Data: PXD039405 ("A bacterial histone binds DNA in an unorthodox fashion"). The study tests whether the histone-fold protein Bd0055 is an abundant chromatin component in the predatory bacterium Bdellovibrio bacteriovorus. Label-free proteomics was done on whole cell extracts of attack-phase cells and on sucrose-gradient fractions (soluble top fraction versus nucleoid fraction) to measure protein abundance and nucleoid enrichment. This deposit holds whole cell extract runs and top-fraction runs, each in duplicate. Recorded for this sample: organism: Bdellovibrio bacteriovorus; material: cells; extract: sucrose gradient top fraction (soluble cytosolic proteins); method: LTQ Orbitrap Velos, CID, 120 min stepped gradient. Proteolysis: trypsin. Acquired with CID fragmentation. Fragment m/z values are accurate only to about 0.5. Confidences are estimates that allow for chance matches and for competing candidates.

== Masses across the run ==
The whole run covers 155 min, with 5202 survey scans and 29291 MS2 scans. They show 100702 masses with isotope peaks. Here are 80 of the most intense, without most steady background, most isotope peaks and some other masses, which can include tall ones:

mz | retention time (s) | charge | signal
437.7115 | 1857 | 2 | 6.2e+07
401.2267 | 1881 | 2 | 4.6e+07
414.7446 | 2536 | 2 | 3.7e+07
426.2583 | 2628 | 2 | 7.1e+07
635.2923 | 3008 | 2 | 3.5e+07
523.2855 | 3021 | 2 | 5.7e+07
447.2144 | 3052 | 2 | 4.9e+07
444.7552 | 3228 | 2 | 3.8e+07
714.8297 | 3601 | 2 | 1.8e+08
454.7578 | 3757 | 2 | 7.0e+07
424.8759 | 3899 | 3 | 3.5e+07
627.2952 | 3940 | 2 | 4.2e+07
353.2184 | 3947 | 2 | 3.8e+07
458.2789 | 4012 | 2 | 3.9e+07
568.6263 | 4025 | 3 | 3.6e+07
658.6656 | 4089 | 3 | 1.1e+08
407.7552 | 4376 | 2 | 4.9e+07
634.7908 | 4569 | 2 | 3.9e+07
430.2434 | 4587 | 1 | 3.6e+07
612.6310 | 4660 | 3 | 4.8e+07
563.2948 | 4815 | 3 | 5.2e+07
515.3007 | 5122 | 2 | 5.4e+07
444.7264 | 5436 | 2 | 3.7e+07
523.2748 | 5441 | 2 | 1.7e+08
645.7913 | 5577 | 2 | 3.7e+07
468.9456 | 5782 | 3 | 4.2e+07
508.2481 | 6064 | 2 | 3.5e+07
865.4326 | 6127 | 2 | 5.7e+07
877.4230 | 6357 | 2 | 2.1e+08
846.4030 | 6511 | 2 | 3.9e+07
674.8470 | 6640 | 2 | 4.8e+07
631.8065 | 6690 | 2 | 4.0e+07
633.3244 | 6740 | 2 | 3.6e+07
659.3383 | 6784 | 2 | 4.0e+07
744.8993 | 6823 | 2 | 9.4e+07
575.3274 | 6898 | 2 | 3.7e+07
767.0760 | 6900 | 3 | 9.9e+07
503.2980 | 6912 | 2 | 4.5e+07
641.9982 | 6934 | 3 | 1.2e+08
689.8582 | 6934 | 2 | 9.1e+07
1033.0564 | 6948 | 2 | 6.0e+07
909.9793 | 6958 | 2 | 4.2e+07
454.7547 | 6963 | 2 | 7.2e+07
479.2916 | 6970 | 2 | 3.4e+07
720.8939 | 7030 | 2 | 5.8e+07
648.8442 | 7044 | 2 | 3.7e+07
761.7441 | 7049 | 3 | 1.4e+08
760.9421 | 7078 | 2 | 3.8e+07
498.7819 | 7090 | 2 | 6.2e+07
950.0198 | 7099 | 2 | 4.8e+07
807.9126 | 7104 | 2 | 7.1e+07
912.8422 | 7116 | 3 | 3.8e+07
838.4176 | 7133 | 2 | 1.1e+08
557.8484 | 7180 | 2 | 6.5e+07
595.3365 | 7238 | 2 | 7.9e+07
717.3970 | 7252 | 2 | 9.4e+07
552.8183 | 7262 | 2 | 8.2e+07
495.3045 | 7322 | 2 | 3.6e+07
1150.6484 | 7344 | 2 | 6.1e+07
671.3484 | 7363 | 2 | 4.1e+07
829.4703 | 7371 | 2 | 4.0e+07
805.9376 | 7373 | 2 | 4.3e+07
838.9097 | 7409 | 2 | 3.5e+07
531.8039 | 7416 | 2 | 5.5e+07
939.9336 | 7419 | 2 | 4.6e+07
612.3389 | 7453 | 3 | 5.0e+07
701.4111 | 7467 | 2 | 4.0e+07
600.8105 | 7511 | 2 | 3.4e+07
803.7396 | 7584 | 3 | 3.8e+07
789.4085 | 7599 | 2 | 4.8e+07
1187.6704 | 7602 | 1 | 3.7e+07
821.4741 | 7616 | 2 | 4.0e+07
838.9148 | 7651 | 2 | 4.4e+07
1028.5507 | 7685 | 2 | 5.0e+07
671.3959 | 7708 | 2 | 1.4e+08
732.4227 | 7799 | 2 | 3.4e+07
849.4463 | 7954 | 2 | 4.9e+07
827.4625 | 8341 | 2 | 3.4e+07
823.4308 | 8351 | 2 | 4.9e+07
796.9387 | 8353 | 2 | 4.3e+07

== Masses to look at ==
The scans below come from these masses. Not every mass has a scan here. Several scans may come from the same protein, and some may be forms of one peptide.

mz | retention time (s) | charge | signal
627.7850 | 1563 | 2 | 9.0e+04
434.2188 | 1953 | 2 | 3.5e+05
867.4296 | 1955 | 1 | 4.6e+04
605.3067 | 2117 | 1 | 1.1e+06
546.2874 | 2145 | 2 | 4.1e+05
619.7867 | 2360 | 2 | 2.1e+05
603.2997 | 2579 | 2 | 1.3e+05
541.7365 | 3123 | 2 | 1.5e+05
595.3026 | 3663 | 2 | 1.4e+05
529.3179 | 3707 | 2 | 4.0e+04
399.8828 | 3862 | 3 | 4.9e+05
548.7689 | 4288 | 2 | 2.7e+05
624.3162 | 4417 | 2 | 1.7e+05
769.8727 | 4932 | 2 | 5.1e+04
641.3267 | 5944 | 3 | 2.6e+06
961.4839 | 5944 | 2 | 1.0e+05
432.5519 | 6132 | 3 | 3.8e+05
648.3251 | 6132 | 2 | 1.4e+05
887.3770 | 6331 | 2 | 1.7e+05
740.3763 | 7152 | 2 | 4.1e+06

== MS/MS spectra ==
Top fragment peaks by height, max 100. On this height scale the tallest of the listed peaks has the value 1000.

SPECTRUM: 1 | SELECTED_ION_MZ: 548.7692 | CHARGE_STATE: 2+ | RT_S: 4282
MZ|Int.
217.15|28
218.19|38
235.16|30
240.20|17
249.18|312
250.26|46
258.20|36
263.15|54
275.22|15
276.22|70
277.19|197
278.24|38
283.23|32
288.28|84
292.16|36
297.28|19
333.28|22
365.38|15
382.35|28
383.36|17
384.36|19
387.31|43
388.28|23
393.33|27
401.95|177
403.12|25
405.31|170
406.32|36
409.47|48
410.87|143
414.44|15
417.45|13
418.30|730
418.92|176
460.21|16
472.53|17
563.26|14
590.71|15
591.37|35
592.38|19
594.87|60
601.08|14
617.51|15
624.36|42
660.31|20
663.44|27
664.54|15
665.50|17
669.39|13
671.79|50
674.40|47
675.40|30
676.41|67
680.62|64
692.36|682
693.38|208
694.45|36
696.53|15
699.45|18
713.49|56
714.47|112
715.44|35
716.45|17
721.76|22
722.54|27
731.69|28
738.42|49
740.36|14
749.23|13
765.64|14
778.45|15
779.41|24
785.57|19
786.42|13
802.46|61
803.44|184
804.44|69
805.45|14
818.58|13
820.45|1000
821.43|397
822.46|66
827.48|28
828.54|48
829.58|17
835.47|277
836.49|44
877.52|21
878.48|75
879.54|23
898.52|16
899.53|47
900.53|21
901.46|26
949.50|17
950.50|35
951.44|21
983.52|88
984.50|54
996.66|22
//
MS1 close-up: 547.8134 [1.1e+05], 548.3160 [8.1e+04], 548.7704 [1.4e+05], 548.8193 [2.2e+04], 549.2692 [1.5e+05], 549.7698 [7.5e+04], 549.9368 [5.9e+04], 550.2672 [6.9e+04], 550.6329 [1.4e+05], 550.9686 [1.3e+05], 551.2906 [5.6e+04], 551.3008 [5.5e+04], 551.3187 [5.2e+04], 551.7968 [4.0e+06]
Match: LYQWTEEK
P(correct): 99%
From: Lipoprotein (Bd3129, Q6MIM5)
Peak annotations:
276.22 → y2
692.36 → y5
820.45 → y6
410.87 → y6^2
983.52 → y7
277.19 → b2
591.37 → b4
950.50 → b7
258.20 → y2-18
802.46 → y6-18
401.95 → y6-18^2
249.18 → a2
405.31 → b3 or y3
803.44 → b6-18 or y6-17
693.38 → y5 M+1
951.44 → b7 M+1
984.50 → y7 M+1

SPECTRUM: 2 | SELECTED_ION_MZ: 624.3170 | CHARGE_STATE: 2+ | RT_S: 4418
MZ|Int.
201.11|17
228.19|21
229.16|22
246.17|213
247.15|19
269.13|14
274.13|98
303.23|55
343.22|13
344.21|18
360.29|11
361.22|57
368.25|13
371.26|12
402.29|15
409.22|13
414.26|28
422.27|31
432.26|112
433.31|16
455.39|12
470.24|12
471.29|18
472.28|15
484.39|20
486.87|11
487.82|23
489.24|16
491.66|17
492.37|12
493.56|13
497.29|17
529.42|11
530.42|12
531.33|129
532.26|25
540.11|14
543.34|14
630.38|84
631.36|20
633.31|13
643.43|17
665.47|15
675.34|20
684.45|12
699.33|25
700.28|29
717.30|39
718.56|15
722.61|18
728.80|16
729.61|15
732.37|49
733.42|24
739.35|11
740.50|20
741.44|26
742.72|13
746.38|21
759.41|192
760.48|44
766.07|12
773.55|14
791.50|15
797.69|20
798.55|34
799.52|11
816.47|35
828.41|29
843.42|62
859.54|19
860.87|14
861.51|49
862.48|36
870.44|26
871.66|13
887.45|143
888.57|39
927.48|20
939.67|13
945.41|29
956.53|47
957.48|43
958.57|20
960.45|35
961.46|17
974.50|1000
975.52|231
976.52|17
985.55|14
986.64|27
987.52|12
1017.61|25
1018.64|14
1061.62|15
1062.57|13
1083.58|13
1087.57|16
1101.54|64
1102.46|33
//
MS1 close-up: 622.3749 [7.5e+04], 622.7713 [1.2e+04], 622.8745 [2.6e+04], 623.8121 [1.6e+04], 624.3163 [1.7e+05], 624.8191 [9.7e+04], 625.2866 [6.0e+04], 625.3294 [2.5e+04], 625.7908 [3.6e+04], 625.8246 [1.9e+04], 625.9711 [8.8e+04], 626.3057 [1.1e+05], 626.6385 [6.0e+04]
Match: C(+57.02)ISQEVVEGVK
P(correct): 99%
From: Methyltransferase (Bd1029, Q6MP37)
Peak annotations:
303.23 → y3
432.26 → y4
531.33 → y5
630.38 → y6
759.41 → y7
887.45 → y8
974.50 → y9
487.82 → y9^2
274.13 → b2
361.22 → b3
717.30 → b6
816.47 → b7
945.41 → b8
1101.54 → b10
228.19 → y2-18
229.16 → y2-17
414.26 → y4-18
741.44 → y7-18
870.44 → y8-17
956.53 → y9-18
699.33 → b6-18
700.28 → b6-17
246.17 → y2 or a2
433.31 → y4 M+1
532.26 → y5 M+1
631.36 → y6 M+1
760.48 → y7 M+1
888.57 → y8 M+1
975.52 → y9 M+1
1102.46 → b10 M+1

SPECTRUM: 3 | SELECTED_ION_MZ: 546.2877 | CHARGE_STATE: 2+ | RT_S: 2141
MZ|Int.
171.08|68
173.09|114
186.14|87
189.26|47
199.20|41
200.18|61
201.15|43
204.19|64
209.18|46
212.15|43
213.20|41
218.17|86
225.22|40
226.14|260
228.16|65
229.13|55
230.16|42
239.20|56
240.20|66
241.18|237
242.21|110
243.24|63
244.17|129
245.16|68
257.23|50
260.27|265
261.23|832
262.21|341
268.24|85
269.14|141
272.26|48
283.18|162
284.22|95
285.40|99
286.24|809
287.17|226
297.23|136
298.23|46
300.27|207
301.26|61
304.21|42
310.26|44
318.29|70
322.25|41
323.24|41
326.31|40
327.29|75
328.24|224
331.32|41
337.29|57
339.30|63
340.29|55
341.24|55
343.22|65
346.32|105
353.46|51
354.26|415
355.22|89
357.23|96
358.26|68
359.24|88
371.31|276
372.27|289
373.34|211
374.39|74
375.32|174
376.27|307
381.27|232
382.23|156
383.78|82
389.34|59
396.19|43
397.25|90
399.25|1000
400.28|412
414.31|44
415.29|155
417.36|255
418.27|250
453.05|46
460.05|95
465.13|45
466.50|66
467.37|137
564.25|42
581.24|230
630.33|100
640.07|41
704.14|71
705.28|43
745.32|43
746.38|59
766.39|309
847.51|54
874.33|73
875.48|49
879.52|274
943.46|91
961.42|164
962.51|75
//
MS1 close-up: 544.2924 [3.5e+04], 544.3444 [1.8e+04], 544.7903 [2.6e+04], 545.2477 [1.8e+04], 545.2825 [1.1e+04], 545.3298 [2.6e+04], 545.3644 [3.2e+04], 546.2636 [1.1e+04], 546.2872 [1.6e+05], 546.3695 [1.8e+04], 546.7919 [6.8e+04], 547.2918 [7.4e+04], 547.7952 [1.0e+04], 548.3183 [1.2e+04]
Match: unassigned

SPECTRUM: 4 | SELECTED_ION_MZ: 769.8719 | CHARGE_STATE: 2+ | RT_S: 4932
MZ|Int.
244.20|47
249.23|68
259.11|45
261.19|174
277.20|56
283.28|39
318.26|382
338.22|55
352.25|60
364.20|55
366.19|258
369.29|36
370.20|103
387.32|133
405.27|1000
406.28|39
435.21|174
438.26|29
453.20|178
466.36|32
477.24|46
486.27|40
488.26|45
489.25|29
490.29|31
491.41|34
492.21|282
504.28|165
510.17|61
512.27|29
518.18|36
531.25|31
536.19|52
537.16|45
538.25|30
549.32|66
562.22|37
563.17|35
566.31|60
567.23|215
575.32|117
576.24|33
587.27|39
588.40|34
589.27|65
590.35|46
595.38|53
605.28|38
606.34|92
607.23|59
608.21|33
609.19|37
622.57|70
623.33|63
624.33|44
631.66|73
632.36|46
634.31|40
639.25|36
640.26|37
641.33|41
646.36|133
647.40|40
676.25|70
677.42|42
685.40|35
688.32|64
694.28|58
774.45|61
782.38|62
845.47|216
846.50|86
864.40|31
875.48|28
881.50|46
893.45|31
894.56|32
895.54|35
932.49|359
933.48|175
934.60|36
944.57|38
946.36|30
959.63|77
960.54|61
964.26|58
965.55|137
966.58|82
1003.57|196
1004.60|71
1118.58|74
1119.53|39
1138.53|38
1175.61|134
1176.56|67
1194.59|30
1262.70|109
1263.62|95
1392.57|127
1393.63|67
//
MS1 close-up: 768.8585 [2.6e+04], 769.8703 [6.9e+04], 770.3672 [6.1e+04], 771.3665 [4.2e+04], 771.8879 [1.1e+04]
Match: unassigned

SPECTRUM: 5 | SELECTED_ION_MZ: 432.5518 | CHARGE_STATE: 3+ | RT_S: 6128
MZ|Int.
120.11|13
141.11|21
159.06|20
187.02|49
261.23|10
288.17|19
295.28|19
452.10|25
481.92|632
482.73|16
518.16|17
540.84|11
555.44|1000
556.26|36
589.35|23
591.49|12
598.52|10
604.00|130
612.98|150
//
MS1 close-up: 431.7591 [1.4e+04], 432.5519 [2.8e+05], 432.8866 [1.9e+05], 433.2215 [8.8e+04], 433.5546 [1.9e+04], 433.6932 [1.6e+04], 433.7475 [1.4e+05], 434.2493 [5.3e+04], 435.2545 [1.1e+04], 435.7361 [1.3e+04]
Match: ADFPYLHGFTK
P(correct): 99%
From: Methyltransferase (Bd1029, Q6MP37)
Peak annotations:
452.10 → y4
589.35 → y5
481.92 → y8^2
555.44 → y9^2
612.98 → y10^2
187.02 → b2
604.00 → y10-18^2

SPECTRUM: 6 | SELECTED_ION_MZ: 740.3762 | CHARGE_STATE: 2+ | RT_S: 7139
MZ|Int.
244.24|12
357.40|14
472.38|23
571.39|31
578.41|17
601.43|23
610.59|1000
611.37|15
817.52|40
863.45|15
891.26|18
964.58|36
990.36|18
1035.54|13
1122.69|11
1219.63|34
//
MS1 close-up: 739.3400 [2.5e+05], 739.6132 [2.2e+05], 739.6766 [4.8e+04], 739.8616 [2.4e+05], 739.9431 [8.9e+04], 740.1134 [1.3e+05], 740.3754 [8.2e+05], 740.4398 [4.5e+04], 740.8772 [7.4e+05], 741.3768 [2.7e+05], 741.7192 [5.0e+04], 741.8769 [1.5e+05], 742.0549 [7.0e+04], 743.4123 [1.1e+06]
Match: unknown

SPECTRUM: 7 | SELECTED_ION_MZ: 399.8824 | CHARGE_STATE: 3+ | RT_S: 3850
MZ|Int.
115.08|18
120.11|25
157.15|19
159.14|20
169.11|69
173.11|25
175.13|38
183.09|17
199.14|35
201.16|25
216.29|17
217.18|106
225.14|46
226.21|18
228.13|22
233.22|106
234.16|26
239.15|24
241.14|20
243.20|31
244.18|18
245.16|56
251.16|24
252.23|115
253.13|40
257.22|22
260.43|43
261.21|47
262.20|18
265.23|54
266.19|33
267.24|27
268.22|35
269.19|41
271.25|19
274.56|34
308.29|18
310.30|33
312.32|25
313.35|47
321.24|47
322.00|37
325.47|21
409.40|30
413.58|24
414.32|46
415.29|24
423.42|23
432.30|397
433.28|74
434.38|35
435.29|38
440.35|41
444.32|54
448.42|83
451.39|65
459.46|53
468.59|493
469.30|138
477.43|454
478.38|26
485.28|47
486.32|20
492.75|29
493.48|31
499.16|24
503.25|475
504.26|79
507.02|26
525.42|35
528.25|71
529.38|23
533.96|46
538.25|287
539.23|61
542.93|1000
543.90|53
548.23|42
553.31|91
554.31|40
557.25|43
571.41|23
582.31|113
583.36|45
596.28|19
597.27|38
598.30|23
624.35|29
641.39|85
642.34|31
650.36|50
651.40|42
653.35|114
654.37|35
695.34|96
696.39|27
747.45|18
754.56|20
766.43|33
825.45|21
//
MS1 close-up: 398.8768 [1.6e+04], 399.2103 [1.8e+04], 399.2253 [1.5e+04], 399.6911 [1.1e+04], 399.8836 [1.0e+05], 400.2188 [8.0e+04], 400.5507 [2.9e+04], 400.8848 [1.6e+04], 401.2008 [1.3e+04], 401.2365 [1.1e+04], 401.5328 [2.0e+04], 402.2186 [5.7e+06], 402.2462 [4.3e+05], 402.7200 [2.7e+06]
Match: LSHLPFAEQR
P(correct): 99%
From: Methyltransferase (Bd1029, Q6MP37)
Peak annotations:
175.13 → y1
432.30 → y3
503.25 → y4
252.23 → y4^2
650.36 → y5
747.45 → y6
542.93 → y9^2
201.16 → b2
451.39 → b4
695.34 → b6
766.43 → b7
448.42 → b8^2
120.11 → Imm-F
504.26 → y4 M+1
696.39 → b6 M+1

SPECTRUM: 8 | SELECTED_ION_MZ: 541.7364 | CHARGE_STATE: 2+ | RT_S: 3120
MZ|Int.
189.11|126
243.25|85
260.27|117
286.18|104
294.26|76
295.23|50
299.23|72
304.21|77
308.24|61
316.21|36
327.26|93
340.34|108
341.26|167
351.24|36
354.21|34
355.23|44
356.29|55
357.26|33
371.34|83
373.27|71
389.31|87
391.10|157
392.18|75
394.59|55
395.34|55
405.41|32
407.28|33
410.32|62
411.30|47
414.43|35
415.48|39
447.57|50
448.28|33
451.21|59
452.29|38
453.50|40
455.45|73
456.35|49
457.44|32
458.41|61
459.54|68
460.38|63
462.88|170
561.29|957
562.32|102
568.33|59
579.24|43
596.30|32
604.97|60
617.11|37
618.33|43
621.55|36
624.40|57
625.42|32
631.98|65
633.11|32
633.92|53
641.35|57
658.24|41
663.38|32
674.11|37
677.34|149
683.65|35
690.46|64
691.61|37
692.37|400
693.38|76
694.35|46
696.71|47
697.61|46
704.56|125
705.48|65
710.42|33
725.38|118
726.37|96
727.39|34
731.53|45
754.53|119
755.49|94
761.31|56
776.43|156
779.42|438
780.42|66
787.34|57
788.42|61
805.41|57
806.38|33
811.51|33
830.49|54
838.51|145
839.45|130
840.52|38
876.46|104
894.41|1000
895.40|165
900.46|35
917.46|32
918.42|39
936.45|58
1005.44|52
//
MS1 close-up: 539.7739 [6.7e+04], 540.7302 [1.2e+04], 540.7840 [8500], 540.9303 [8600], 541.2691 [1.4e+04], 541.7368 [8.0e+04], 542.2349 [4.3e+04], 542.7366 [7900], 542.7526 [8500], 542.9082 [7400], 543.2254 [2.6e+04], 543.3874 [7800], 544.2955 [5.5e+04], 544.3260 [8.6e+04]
Match: STDSMGDELK
P(correct): 99%
From: Putative sec-independent protein translocase protein (tatB, Q6MGQ8)
Peak annotations:
260.27 → y2
389.31 → y3
561.29 → y5
692.37 → y6
779.42 → y7
894.41 → y8
189.11 → b2
304.21 → b3
391.10 → b4
579.24 → b6
936.45 → b9
243.25 → y2-17
371.34 → y3-18
876.46 → y8-18
286.18 → b3-18
918.42 → b9-18
562.32 → y5 M+1
693.38 → y6 M+1
780.42 → y7 M+1
895.40 → y8 M+1

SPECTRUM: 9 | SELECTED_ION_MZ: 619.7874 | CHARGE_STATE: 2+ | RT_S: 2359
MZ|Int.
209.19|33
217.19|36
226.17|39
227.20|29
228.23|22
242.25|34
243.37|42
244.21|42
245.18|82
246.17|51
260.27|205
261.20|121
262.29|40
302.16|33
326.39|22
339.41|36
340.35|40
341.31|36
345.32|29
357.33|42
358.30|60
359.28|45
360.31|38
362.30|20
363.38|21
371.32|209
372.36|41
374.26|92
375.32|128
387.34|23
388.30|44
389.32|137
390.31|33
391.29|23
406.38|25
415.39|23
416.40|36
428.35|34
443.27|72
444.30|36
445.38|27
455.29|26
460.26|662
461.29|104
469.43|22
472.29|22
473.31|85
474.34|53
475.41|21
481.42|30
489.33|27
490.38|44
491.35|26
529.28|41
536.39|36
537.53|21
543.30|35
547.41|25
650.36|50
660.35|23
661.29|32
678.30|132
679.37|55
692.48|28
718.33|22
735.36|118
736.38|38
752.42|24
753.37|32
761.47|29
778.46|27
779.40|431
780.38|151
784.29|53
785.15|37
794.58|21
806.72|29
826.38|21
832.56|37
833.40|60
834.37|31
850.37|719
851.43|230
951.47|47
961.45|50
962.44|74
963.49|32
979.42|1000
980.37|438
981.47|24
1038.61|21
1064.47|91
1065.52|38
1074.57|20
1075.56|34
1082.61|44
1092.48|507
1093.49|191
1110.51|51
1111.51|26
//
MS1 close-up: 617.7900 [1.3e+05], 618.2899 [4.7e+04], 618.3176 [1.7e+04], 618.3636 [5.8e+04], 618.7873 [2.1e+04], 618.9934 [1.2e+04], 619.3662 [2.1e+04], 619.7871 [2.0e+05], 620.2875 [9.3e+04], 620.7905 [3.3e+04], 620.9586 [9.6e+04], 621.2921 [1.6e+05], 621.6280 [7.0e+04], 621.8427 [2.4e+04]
Compared with scan 8, this peptide measures about 156.10 Da heavier. The peaks in common include scan 8's y2, y3 and y7. Shifted by that mass: that scan's b3 to 460.26 (b4 here), b6 to 735.36 (b7 here), b9 to 1092.48 (b10 here).
Match: RSTDSMGDELK
P(correct): 99%
From: Putative sec-independent protein translocase protein (tatB, Q6MGQ8)
Peak annotations:
260.27 → y2
389.32 → y3
779.40 → y7
244.21 → b2
460.26 → b4
678.30 → b6
735.36 → b7
850.37 → b8
979.42 → b9
1092.48 → b10
242.25 → y2-18
371.32 → y3-18
543.30 → y5-18
761.47 → y7-18
226.17 → b2-18
443.27 → b4-17
529.28 → b5-18
660.35 → b6-18
661.29 → b6-17
718.33 → b7-17
833.40 → b8-17
961.45 → b9-18
962.44 → b9-17
1074.57 → b10-18
1075.56 → b10-17
1064.47 → y10-18 or a10
372.36 → y3-18 M+1
461.29 → b4 M+1
679.37 → b6 M+1
736.38 → b7 M+1
780.38 → y7 M+1
834.37 → b8-17 M+1
851.43 → b8 M+1
963.49 → b9-17 M+1
980.37 → b9 M+1
1093.49 → b10 M+1

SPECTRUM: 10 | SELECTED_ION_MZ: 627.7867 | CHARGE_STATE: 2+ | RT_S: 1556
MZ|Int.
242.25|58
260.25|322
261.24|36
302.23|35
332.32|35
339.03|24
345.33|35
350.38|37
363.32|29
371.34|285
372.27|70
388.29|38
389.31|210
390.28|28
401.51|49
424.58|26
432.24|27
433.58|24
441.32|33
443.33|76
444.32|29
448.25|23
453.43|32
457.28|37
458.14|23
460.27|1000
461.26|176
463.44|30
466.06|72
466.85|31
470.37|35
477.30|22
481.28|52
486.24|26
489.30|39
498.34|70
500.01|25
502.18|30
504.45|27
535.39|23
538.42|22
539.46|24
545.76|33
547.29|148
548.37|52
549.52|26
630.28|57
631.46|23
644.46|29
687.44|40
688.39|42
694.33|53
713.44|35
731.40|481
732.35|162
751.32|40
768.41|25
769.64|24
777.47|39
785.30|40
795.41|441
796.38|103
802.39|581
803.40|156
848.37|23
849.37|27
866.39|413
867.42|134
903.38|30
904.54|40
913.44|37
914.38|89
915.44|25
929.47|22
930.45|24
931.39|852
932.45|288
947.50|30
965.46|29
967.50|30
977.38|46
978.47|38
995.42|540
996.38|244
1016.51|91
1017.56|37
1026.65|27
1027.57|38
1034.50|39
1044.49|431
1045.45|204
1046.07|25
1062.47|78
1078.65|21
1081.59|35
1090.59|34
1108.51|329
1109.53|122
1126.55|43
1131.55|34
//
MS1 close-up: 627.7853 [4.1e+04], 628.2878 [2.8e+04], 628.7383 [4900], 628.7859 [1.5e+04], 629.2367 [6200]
Relative to scan 9, the neutral mass is about 16.00 Da heavier. Shared peaks include scan 9's b4, y2 and y3. Moved by the same mass: scan 9's b6 to 694.33, b7 to 751.32, b8 to 866.39, b9 to 995.42, b10 to 1108.51.
Match: RSTDSM(+15.99)GDELK
P(correct): 99%
From: Putative sec-independent protein translocase protein (tatB, Q6MGQ8)
Peak annotations:
260.25 → y2
389.31 → y3
504.45 → y4
795.41 → y7
345.33 → b3
460.27 → b4
547.29 → b5
694.33 → b6
751.32 → b7
866.39 → b8
995.42 → b9
1108.51 → b10
242.25 → y2-18
371.34 → y3-18
777.47 → y7-18
443.33 → b4-17
848.37 → b8-18
849.37 → b8-17
977.38 → b9-18
1090.59 → b10-18
432.24 → a4
390.28 → y3 M+1
444.32 → b4-17 M+1
461.26 → b4 M+1
548.37 → b5 M+1
796.38 → y7 M+1
867.42 → b8 M+1
996.38 → b9 M+1
1109.53 → b10 M+1

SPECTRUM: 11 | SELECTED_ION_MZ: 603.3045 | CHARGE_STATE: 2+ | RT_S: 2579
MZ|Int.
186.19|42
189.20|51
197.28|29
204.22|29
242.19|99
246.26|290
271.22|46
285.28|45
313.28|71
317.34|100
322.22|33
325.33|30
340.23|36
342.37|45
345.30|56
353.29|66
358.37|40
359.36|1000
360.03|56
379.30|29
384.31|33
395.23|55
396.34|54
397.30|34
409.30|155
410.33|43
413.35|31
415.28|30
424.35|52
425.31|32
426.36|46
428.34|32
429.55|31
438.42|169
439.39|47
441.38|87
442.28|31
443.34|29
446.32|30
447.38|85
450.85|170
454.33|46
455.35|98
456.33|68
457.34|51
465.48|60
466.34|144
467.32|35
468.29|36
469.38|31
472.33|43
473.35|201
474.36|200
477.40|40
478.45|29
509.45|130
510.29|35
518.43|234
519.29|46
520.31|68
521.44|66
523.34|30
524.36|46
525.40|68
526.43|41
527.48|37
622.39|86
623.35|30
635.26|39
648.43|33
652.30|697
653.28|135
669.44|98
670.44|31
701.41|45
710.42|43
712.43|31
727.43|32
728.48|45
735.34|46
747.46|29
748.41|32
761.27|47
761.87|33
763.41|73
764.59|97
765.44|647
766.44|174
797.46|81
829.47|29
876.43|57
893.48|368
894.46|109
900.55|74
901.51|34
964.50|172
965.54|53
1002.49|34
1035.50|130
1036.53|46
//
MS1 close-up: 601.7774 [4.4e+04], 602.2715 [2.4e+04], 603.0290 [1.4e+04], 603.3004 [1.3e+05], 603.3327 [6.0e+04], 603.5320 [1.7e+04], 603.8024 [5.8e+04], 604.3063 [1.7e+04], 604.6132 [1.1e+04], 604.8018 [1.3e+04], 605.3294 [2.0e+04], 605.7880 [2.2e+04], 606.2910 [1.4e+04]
Match: VAAAQLDQSM(+15.99)R
P(correct): 90%
From: Lipoprotein (Bd3129, Q6MIM5)
Peak annotations:
322.22 → y2
409.30 → y3
652.30 → y5
765.44 → y6
893.48 → y7
447.38 → y7^2
964.50 → y8
1035.50 → y9
518.43 → y9^2
242.19 → b3
313.28 → b4
441.38 → b5
669.44 → b7
797.46 → b8
520.31 → y4-17
747.46 → y6-18
748.41 → y6-17
876.43 → y7-17
438.42 → y7-18^2
509.45 → y9-18^2
424.35 → b5-17
285.28 → a4
410.33 → y3 M+1
442.28 → b5 M+1
653.28 → y5 M+1
670.44 → b7 M+1
766.44 → y6 M+1
894.46 → y7 M+1
965.54 → y8 M+1
1036.53 → y9 M+1

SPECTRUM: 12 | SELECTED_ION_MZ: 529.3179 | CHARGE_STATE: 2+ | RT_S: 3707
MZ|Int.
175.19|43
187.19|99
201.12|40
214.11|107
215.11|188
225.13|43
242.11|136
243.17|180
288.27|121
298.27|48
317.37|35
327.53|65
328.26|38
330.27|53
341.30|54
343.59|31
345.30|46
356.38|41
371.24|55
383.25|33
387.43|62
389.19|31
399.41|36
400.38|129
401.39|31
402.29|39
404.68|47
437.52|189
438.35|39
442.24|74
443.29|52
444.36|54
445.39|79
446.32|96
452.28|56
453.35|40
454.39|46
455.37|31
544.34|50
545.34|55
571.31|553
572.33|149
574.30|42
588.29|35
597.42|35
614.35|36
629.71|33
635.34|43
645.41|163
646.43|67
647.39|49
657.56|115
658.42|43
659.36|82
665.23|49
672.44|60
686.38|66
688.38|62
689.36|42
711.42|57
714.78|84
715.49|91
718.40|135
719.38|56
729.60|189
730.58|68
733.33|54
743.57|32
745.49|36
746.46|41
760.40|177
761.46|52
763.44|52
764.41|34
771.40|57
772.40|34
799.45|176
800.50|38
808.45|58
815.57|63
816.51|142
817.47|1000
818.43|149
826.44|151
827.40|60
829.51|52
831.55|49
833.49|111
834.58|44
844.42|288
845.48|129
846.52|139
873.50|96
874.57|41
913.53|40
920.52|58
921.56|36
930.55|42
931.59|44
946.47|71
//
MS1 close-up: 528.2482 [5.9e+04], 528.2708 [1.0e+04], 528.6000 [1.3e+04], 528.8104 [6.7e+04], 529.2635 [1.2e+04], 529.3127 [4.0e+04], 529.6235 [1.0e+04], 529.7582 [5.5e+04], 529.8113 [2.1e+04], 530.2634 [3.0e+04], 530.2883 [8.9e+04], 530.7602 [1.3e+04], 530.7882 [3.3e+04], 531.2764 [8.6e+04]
Match: unknown

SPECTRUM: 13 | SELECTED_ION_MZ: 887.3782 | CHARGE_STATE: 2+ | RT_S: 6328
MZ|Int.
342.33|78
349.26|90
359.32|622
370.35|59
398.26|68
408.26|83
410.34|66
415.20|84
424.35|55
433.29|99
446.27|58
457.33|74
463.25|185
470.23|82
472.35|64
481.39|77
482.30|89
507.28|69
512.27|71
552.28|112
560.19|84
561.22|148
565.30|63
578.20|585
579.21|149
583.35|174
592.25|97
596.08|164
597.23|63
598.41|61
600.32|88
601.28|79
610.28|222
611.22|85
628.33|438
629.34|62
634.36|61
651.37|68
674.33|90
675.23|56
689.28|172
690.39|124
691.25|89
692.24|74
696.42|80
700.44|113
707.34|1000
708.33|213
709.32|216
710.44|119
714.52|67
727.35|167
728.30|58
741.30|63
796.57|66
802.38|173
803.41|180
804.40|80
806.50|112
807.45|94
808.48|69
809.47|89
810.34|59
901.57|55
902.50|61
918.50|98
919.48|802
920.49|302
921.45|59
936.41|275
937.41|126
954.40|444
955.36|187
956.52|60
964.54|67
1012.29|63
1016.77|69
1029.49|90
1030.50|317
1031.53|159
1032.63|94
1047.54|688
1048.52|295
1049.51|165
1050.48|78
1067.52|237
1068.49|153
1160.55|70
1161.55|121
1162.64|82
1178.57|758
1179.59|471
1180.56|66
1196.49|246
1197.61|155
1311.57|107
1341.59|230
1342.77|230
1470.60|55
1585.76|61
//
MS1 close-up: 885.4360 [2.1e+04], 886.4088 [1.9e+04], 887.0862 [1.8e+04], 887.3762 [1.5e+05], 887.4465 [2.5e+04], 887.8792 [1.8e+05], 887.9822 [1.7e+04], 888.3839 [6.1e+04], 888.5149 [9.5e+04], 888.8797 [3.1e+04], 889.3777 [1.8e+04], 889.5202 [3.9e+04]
Match: TSDEYMQVLEDNSDK
P(correct): 99%
From: Lipoprotein (Bd3129, Q6MIM5)
Peak annotations:
349.26 → y3
463.25 → y4
707.34 → y6
919.48 → y8
1047.54 → y9
1178.57 → y10
1341.59 → y11
1470.60 → y12
1585.76 → y13
433.29 → b4
727.35 → b6
954.40 → b8
1067.52 → b9
1196.49 → b10
1311.57 → b11
446.27 → y4-17
561.22 → y5-17
689.28 → y6-18
802.38 → y7-18
803.41 → y7-17
901.57 → y8-18
902.50 → y8-17
1029.49 → y9-18
1030.50 → y9-17
1160.55 → y10-18
1161.55 → y10-17
415.20 → b4-18
709.32 → b6-18
936.41 → b8-18
578.20 → y5 or b5-18
708.33 → y6 M+1
710.44 → b6-18 M+1
728.30 → b6 M+1
804.40 → y7-17 M+1
920.49 → y8 M+1
955.36 → b8 M+1
1031.53 → y9-17 M+1
1048.52 → y9 M+1
1068.49 → b9 M+1
1162.64 → y10-17 M+1
1179.59 → y10 M+1
1197.61 → b10 M+1
1342.77 → y11 M+1

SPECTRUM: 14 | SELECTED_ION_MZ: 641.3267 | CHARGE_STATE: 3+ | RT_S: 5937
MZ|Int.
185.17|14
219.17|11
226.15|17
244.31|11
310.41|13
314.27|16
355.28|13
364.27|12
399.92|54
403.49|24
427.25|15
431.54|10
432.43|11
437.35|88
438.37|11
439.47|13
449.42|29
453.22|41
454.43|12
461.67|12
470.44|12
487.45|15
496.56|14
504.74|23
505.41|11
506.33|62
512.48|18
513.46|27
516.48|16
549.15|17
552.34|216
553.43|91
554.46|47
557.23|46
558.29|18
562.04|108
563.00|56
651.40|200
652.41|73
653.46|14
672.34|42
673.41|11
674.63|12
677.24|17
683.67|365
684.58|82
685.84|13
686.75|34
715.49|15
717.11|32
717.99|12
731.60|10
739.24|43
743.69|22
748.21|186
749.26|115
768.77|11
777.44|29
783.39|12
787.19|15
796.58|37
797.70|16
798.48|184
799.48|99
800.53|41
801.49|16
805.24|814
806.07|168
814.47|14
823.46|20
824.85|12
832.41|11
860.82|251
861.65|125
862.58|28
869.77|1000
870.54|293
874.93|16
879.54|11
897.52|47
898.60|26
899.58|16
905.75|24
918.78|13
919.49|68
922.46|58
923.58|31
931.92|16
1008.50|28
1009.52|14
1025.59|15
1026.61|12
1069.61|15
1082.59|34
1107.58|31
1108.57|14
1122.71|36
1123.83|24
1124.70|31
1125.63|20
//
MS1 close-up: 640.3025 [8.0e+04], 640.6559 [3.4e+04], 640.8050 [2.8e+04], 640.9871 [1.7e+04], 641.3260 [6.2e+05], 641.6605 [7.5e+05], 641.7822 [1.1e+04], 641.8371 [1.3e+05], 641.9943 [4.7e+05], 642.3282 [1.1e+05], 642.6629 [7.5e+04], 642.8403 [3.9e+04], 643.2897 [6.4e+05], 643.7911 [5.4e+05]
Match: ALENEDKPQVFVDYVR
P(correct): 99%
From: VWFA domain-containing protein (Bd0625, Q6MQ58)
Peak annotations:
437.35 → y3
552.34 → y4
651.40 → y5
798.48 → y6
399.92 → y6^2
1122.71 → y9
562.04 → y9^2
683.67 → y11^2
748.21 → y12^2
805.24 → y13^2
869.77 → y14^2
557.23 → b5
672.34 → b6
1124.70 → b10
1107.58 → b10-17
860.82 → y14-18^2 or y14-17^2
438.37 → y3 M+1
553.43 → y4 M+1
558.29 → b5 M+1
652.41 → y5 M+1
673.41 → b6 M+1
799.48 → y6 M+1
1108.57 → b10-17 M+1
1123.83 → y9 M+1
1125.63 → b10 M+1

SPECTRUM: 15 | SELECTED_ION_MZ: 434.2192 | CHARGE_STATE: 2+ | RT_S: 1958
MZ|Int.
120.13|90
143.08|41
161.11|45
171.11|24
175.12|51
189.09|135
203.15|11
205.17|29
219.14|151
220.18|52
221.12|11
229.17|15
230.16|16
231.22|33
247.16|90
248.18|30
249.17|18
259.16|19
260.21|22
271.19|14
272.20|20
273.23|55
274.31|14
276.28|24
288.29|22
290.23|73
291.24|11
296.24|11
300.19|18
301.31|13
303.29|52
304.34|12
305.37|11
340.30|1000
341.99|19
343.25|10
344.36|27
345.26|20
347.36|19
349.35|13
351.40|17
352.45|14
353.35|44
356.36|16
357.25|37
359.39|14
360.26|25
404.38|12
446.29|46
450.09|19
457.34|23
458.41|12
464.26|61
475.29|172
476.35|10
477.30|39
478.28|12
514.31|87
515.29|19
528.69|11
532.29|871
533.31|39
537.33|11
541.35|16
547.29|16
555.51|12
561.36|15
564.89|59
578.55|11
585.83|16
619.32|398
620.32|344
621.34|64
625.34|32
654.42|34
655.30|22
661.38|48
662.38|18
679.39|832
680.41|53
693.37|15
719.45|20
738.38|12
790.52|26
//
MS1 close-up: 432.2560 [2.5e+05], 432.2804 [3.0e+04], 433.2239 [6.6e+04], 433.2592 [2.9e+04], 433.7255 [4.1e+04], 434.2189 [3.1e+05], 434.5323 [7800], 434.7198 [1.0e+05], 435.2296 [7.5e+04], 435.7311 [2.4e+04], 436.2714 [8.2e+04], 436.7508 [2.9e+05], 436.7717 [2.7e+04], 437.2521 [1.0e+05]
Match: STFGATQR
P(correct): 99%
From: VWFA domain-containing protein (Bd0625, Q6MQ58)
Peak annotations:
175.12 → y1
303.29 → y2
475.29 → y4
532.29 → y5
679.39 → y6
340.30 → y6^2
189.09 → b2
464.26 → b5
457.34 → y4-18
514.31 → y5-18
661.38 → y6-18
171.11 → b2-18
446.29 → b5-18
161.11 → a2
120.13 → Imm-F
476.35 → y4 M+1
533.31 → y5 M+1
680.41 → y6 M+1

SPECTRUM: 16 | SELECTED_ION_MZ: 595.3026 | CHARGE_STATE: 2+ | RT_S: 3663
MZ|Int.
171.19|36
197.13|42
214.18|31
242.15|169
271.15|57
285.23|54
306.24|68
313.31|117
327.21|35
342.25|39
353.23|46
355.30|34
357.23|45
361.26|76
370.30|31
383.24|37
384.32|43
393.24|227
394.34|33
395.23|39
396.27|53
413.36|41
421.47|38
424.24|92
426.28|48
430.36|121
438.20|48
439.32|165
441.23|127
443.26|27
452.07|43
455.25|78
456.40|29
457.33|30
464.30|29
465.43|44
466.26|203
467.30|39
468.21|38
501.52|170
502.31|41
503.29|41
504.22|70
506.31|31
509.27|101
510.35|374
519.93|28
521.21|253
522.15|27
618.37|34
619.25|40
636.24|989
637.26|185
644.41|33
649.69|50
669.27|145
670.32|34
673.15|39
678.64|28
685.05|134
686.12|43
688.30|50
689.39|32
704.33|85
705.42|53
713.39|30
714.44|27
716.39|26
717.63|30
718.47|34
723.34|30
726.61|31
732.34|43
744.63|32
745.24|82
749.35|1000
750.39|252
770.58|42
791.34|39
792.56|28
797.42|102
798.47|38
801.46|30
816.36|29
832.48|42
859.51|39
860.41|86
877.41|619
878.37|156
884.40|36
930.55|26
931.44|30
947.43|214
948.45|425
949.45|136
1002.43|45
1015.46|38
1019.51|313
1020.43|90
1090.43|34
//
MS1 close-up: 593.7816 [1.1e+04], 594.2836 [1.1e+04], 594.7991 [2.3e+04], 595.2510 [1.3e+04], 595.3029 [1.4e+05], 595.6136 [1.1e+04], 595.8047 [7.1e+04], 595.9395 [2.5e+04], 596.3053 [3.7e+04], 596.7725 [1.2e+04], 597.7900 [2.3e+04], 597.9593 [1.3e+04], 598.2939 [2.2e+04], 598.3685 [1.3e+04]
Relative to scan 11, the neutral mass is about 16.00 Da lighter. The peaks in common include scan 11's b3, b4, b5, b7 and b8. Moved by the same mass: scan 11's y2 to 306.24, y3 to 393.24, y5 to 636.24, y6 to 749.35, y7 to 877.41.
Match: VAAAQLDQSMR
P(correct): 99%
From: Lipoprotein (Bd3129, Q6MIM5)
Peak annotations:
306.24 → y2
393.24 → y3
521.21 → y4
636.24 → y5
749.35 → y6
877.41 → y7
439.32 → y7^2
948.45 → y8
1019.51 → y9
510.35 → y9^2
1090.43 → y10
171.19 → b2
242.15 → b3
313.31 → b4
441.23 → b5
669.27 → b7
797.42 → b8
884.40 → b9
1015.46 → b10
504.22 → y4-17
619.25 → y5-17
732.34 → y6-17
860.41 → y7-17
430.36 → y7-18^2
931.44 → y8-17
1002.43 → y9-17
424.24 → b5-17
214.18 → a3
285.23 → a4
394.34 → y3 M+1
522.15 → y4 M+1
637.26 → y5 M+1
670.32 → b7 M+1
750.39 → y6 M+1
798.47 → b8 M+1
878.37 → y7 M+1
949.45 → y8 M+1
1020.43 → y9 M+1

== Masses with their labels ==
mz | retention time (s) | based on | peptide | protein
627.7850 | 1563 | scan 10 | RSTDSM(+15.99)GDELK | tatB
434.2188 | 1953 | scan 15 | STFGATQR | VWFA domain-containing protein (Q6MQ58)
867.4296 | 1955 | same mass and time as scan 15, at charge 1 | STFGATQR | VWFA domain-containing protein (Q6MQ58)
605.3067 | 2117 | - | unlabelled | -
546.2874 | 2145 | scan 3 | unlabelled | -
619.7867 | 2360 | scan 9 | RSTDSMGDELK | tatB
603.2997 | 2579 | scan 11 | VAAAQLDQSM(+15.99)R | Lipoprotein (Q6MIM5)
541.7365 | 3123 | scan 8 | STDSMGDELK | tatB
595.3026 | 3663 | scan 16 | VAAAQLDQSMR | Lipoprotein (Q6MIM5)
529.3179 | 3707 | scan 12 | unlabelled | -
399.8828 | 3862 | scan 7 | LSHLPFAEQR | Methyltransferase (Q6MP37)
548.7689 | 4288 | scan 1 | LYQWTEEK | Lipoprotein (Q6MIM5)
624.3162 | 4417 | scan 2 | C(+57.02)ISQEVVEGVK | Methyltransferase (Q6MP37)
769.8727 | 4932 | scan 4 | unlabelled | -
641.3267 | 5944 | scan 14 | ALENEDKPQVFVDYVR | VWFA domain-containing protein (Q6MQ58)
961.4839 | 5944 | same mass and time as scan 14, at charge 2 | ALENEDKPQVFVDYVR | VWFA domain-containing protein (Q6MQ58)
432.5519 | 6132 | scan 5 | ADFPYLHGFTK | Methyltransferase (Q6MP37)
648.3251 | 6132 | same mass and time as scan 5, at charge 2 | ADFPYLHGFTK | Methyltransferase (Q6MP37)
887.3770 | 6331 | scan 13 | TSDEYMQVLEDNSDK | Lipoprotein (Q6MIM5)
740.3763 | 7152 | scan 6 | unlabelled | -

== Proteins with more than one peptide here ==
- Scans 1, 11, 13 and 16: 3 peptides of Lipoprotein (Bd3129, Q6MIM5). These scans cover residues 31-45 and 67-85 of its 198 residues.
- Scans 2, 5 and 7: 3 peptides of Methyltransferase (Bd1029, Q6MP37). These scans cover residues 2-12, 81-90 and 235-245 of its 270 residues.
- Scans 8, 9 and 10: 2 peptides of Putative sec-independent protein translocase protein (tatB, Q6MGQ8). These scans cover residues 41-51 of its 118 residues.
- Scans 14 and 15: 2 peptides of VWFA domain-containing protein (Bd0625, Q6MQ58). These scans cover residues 249-272 of its 423 residues.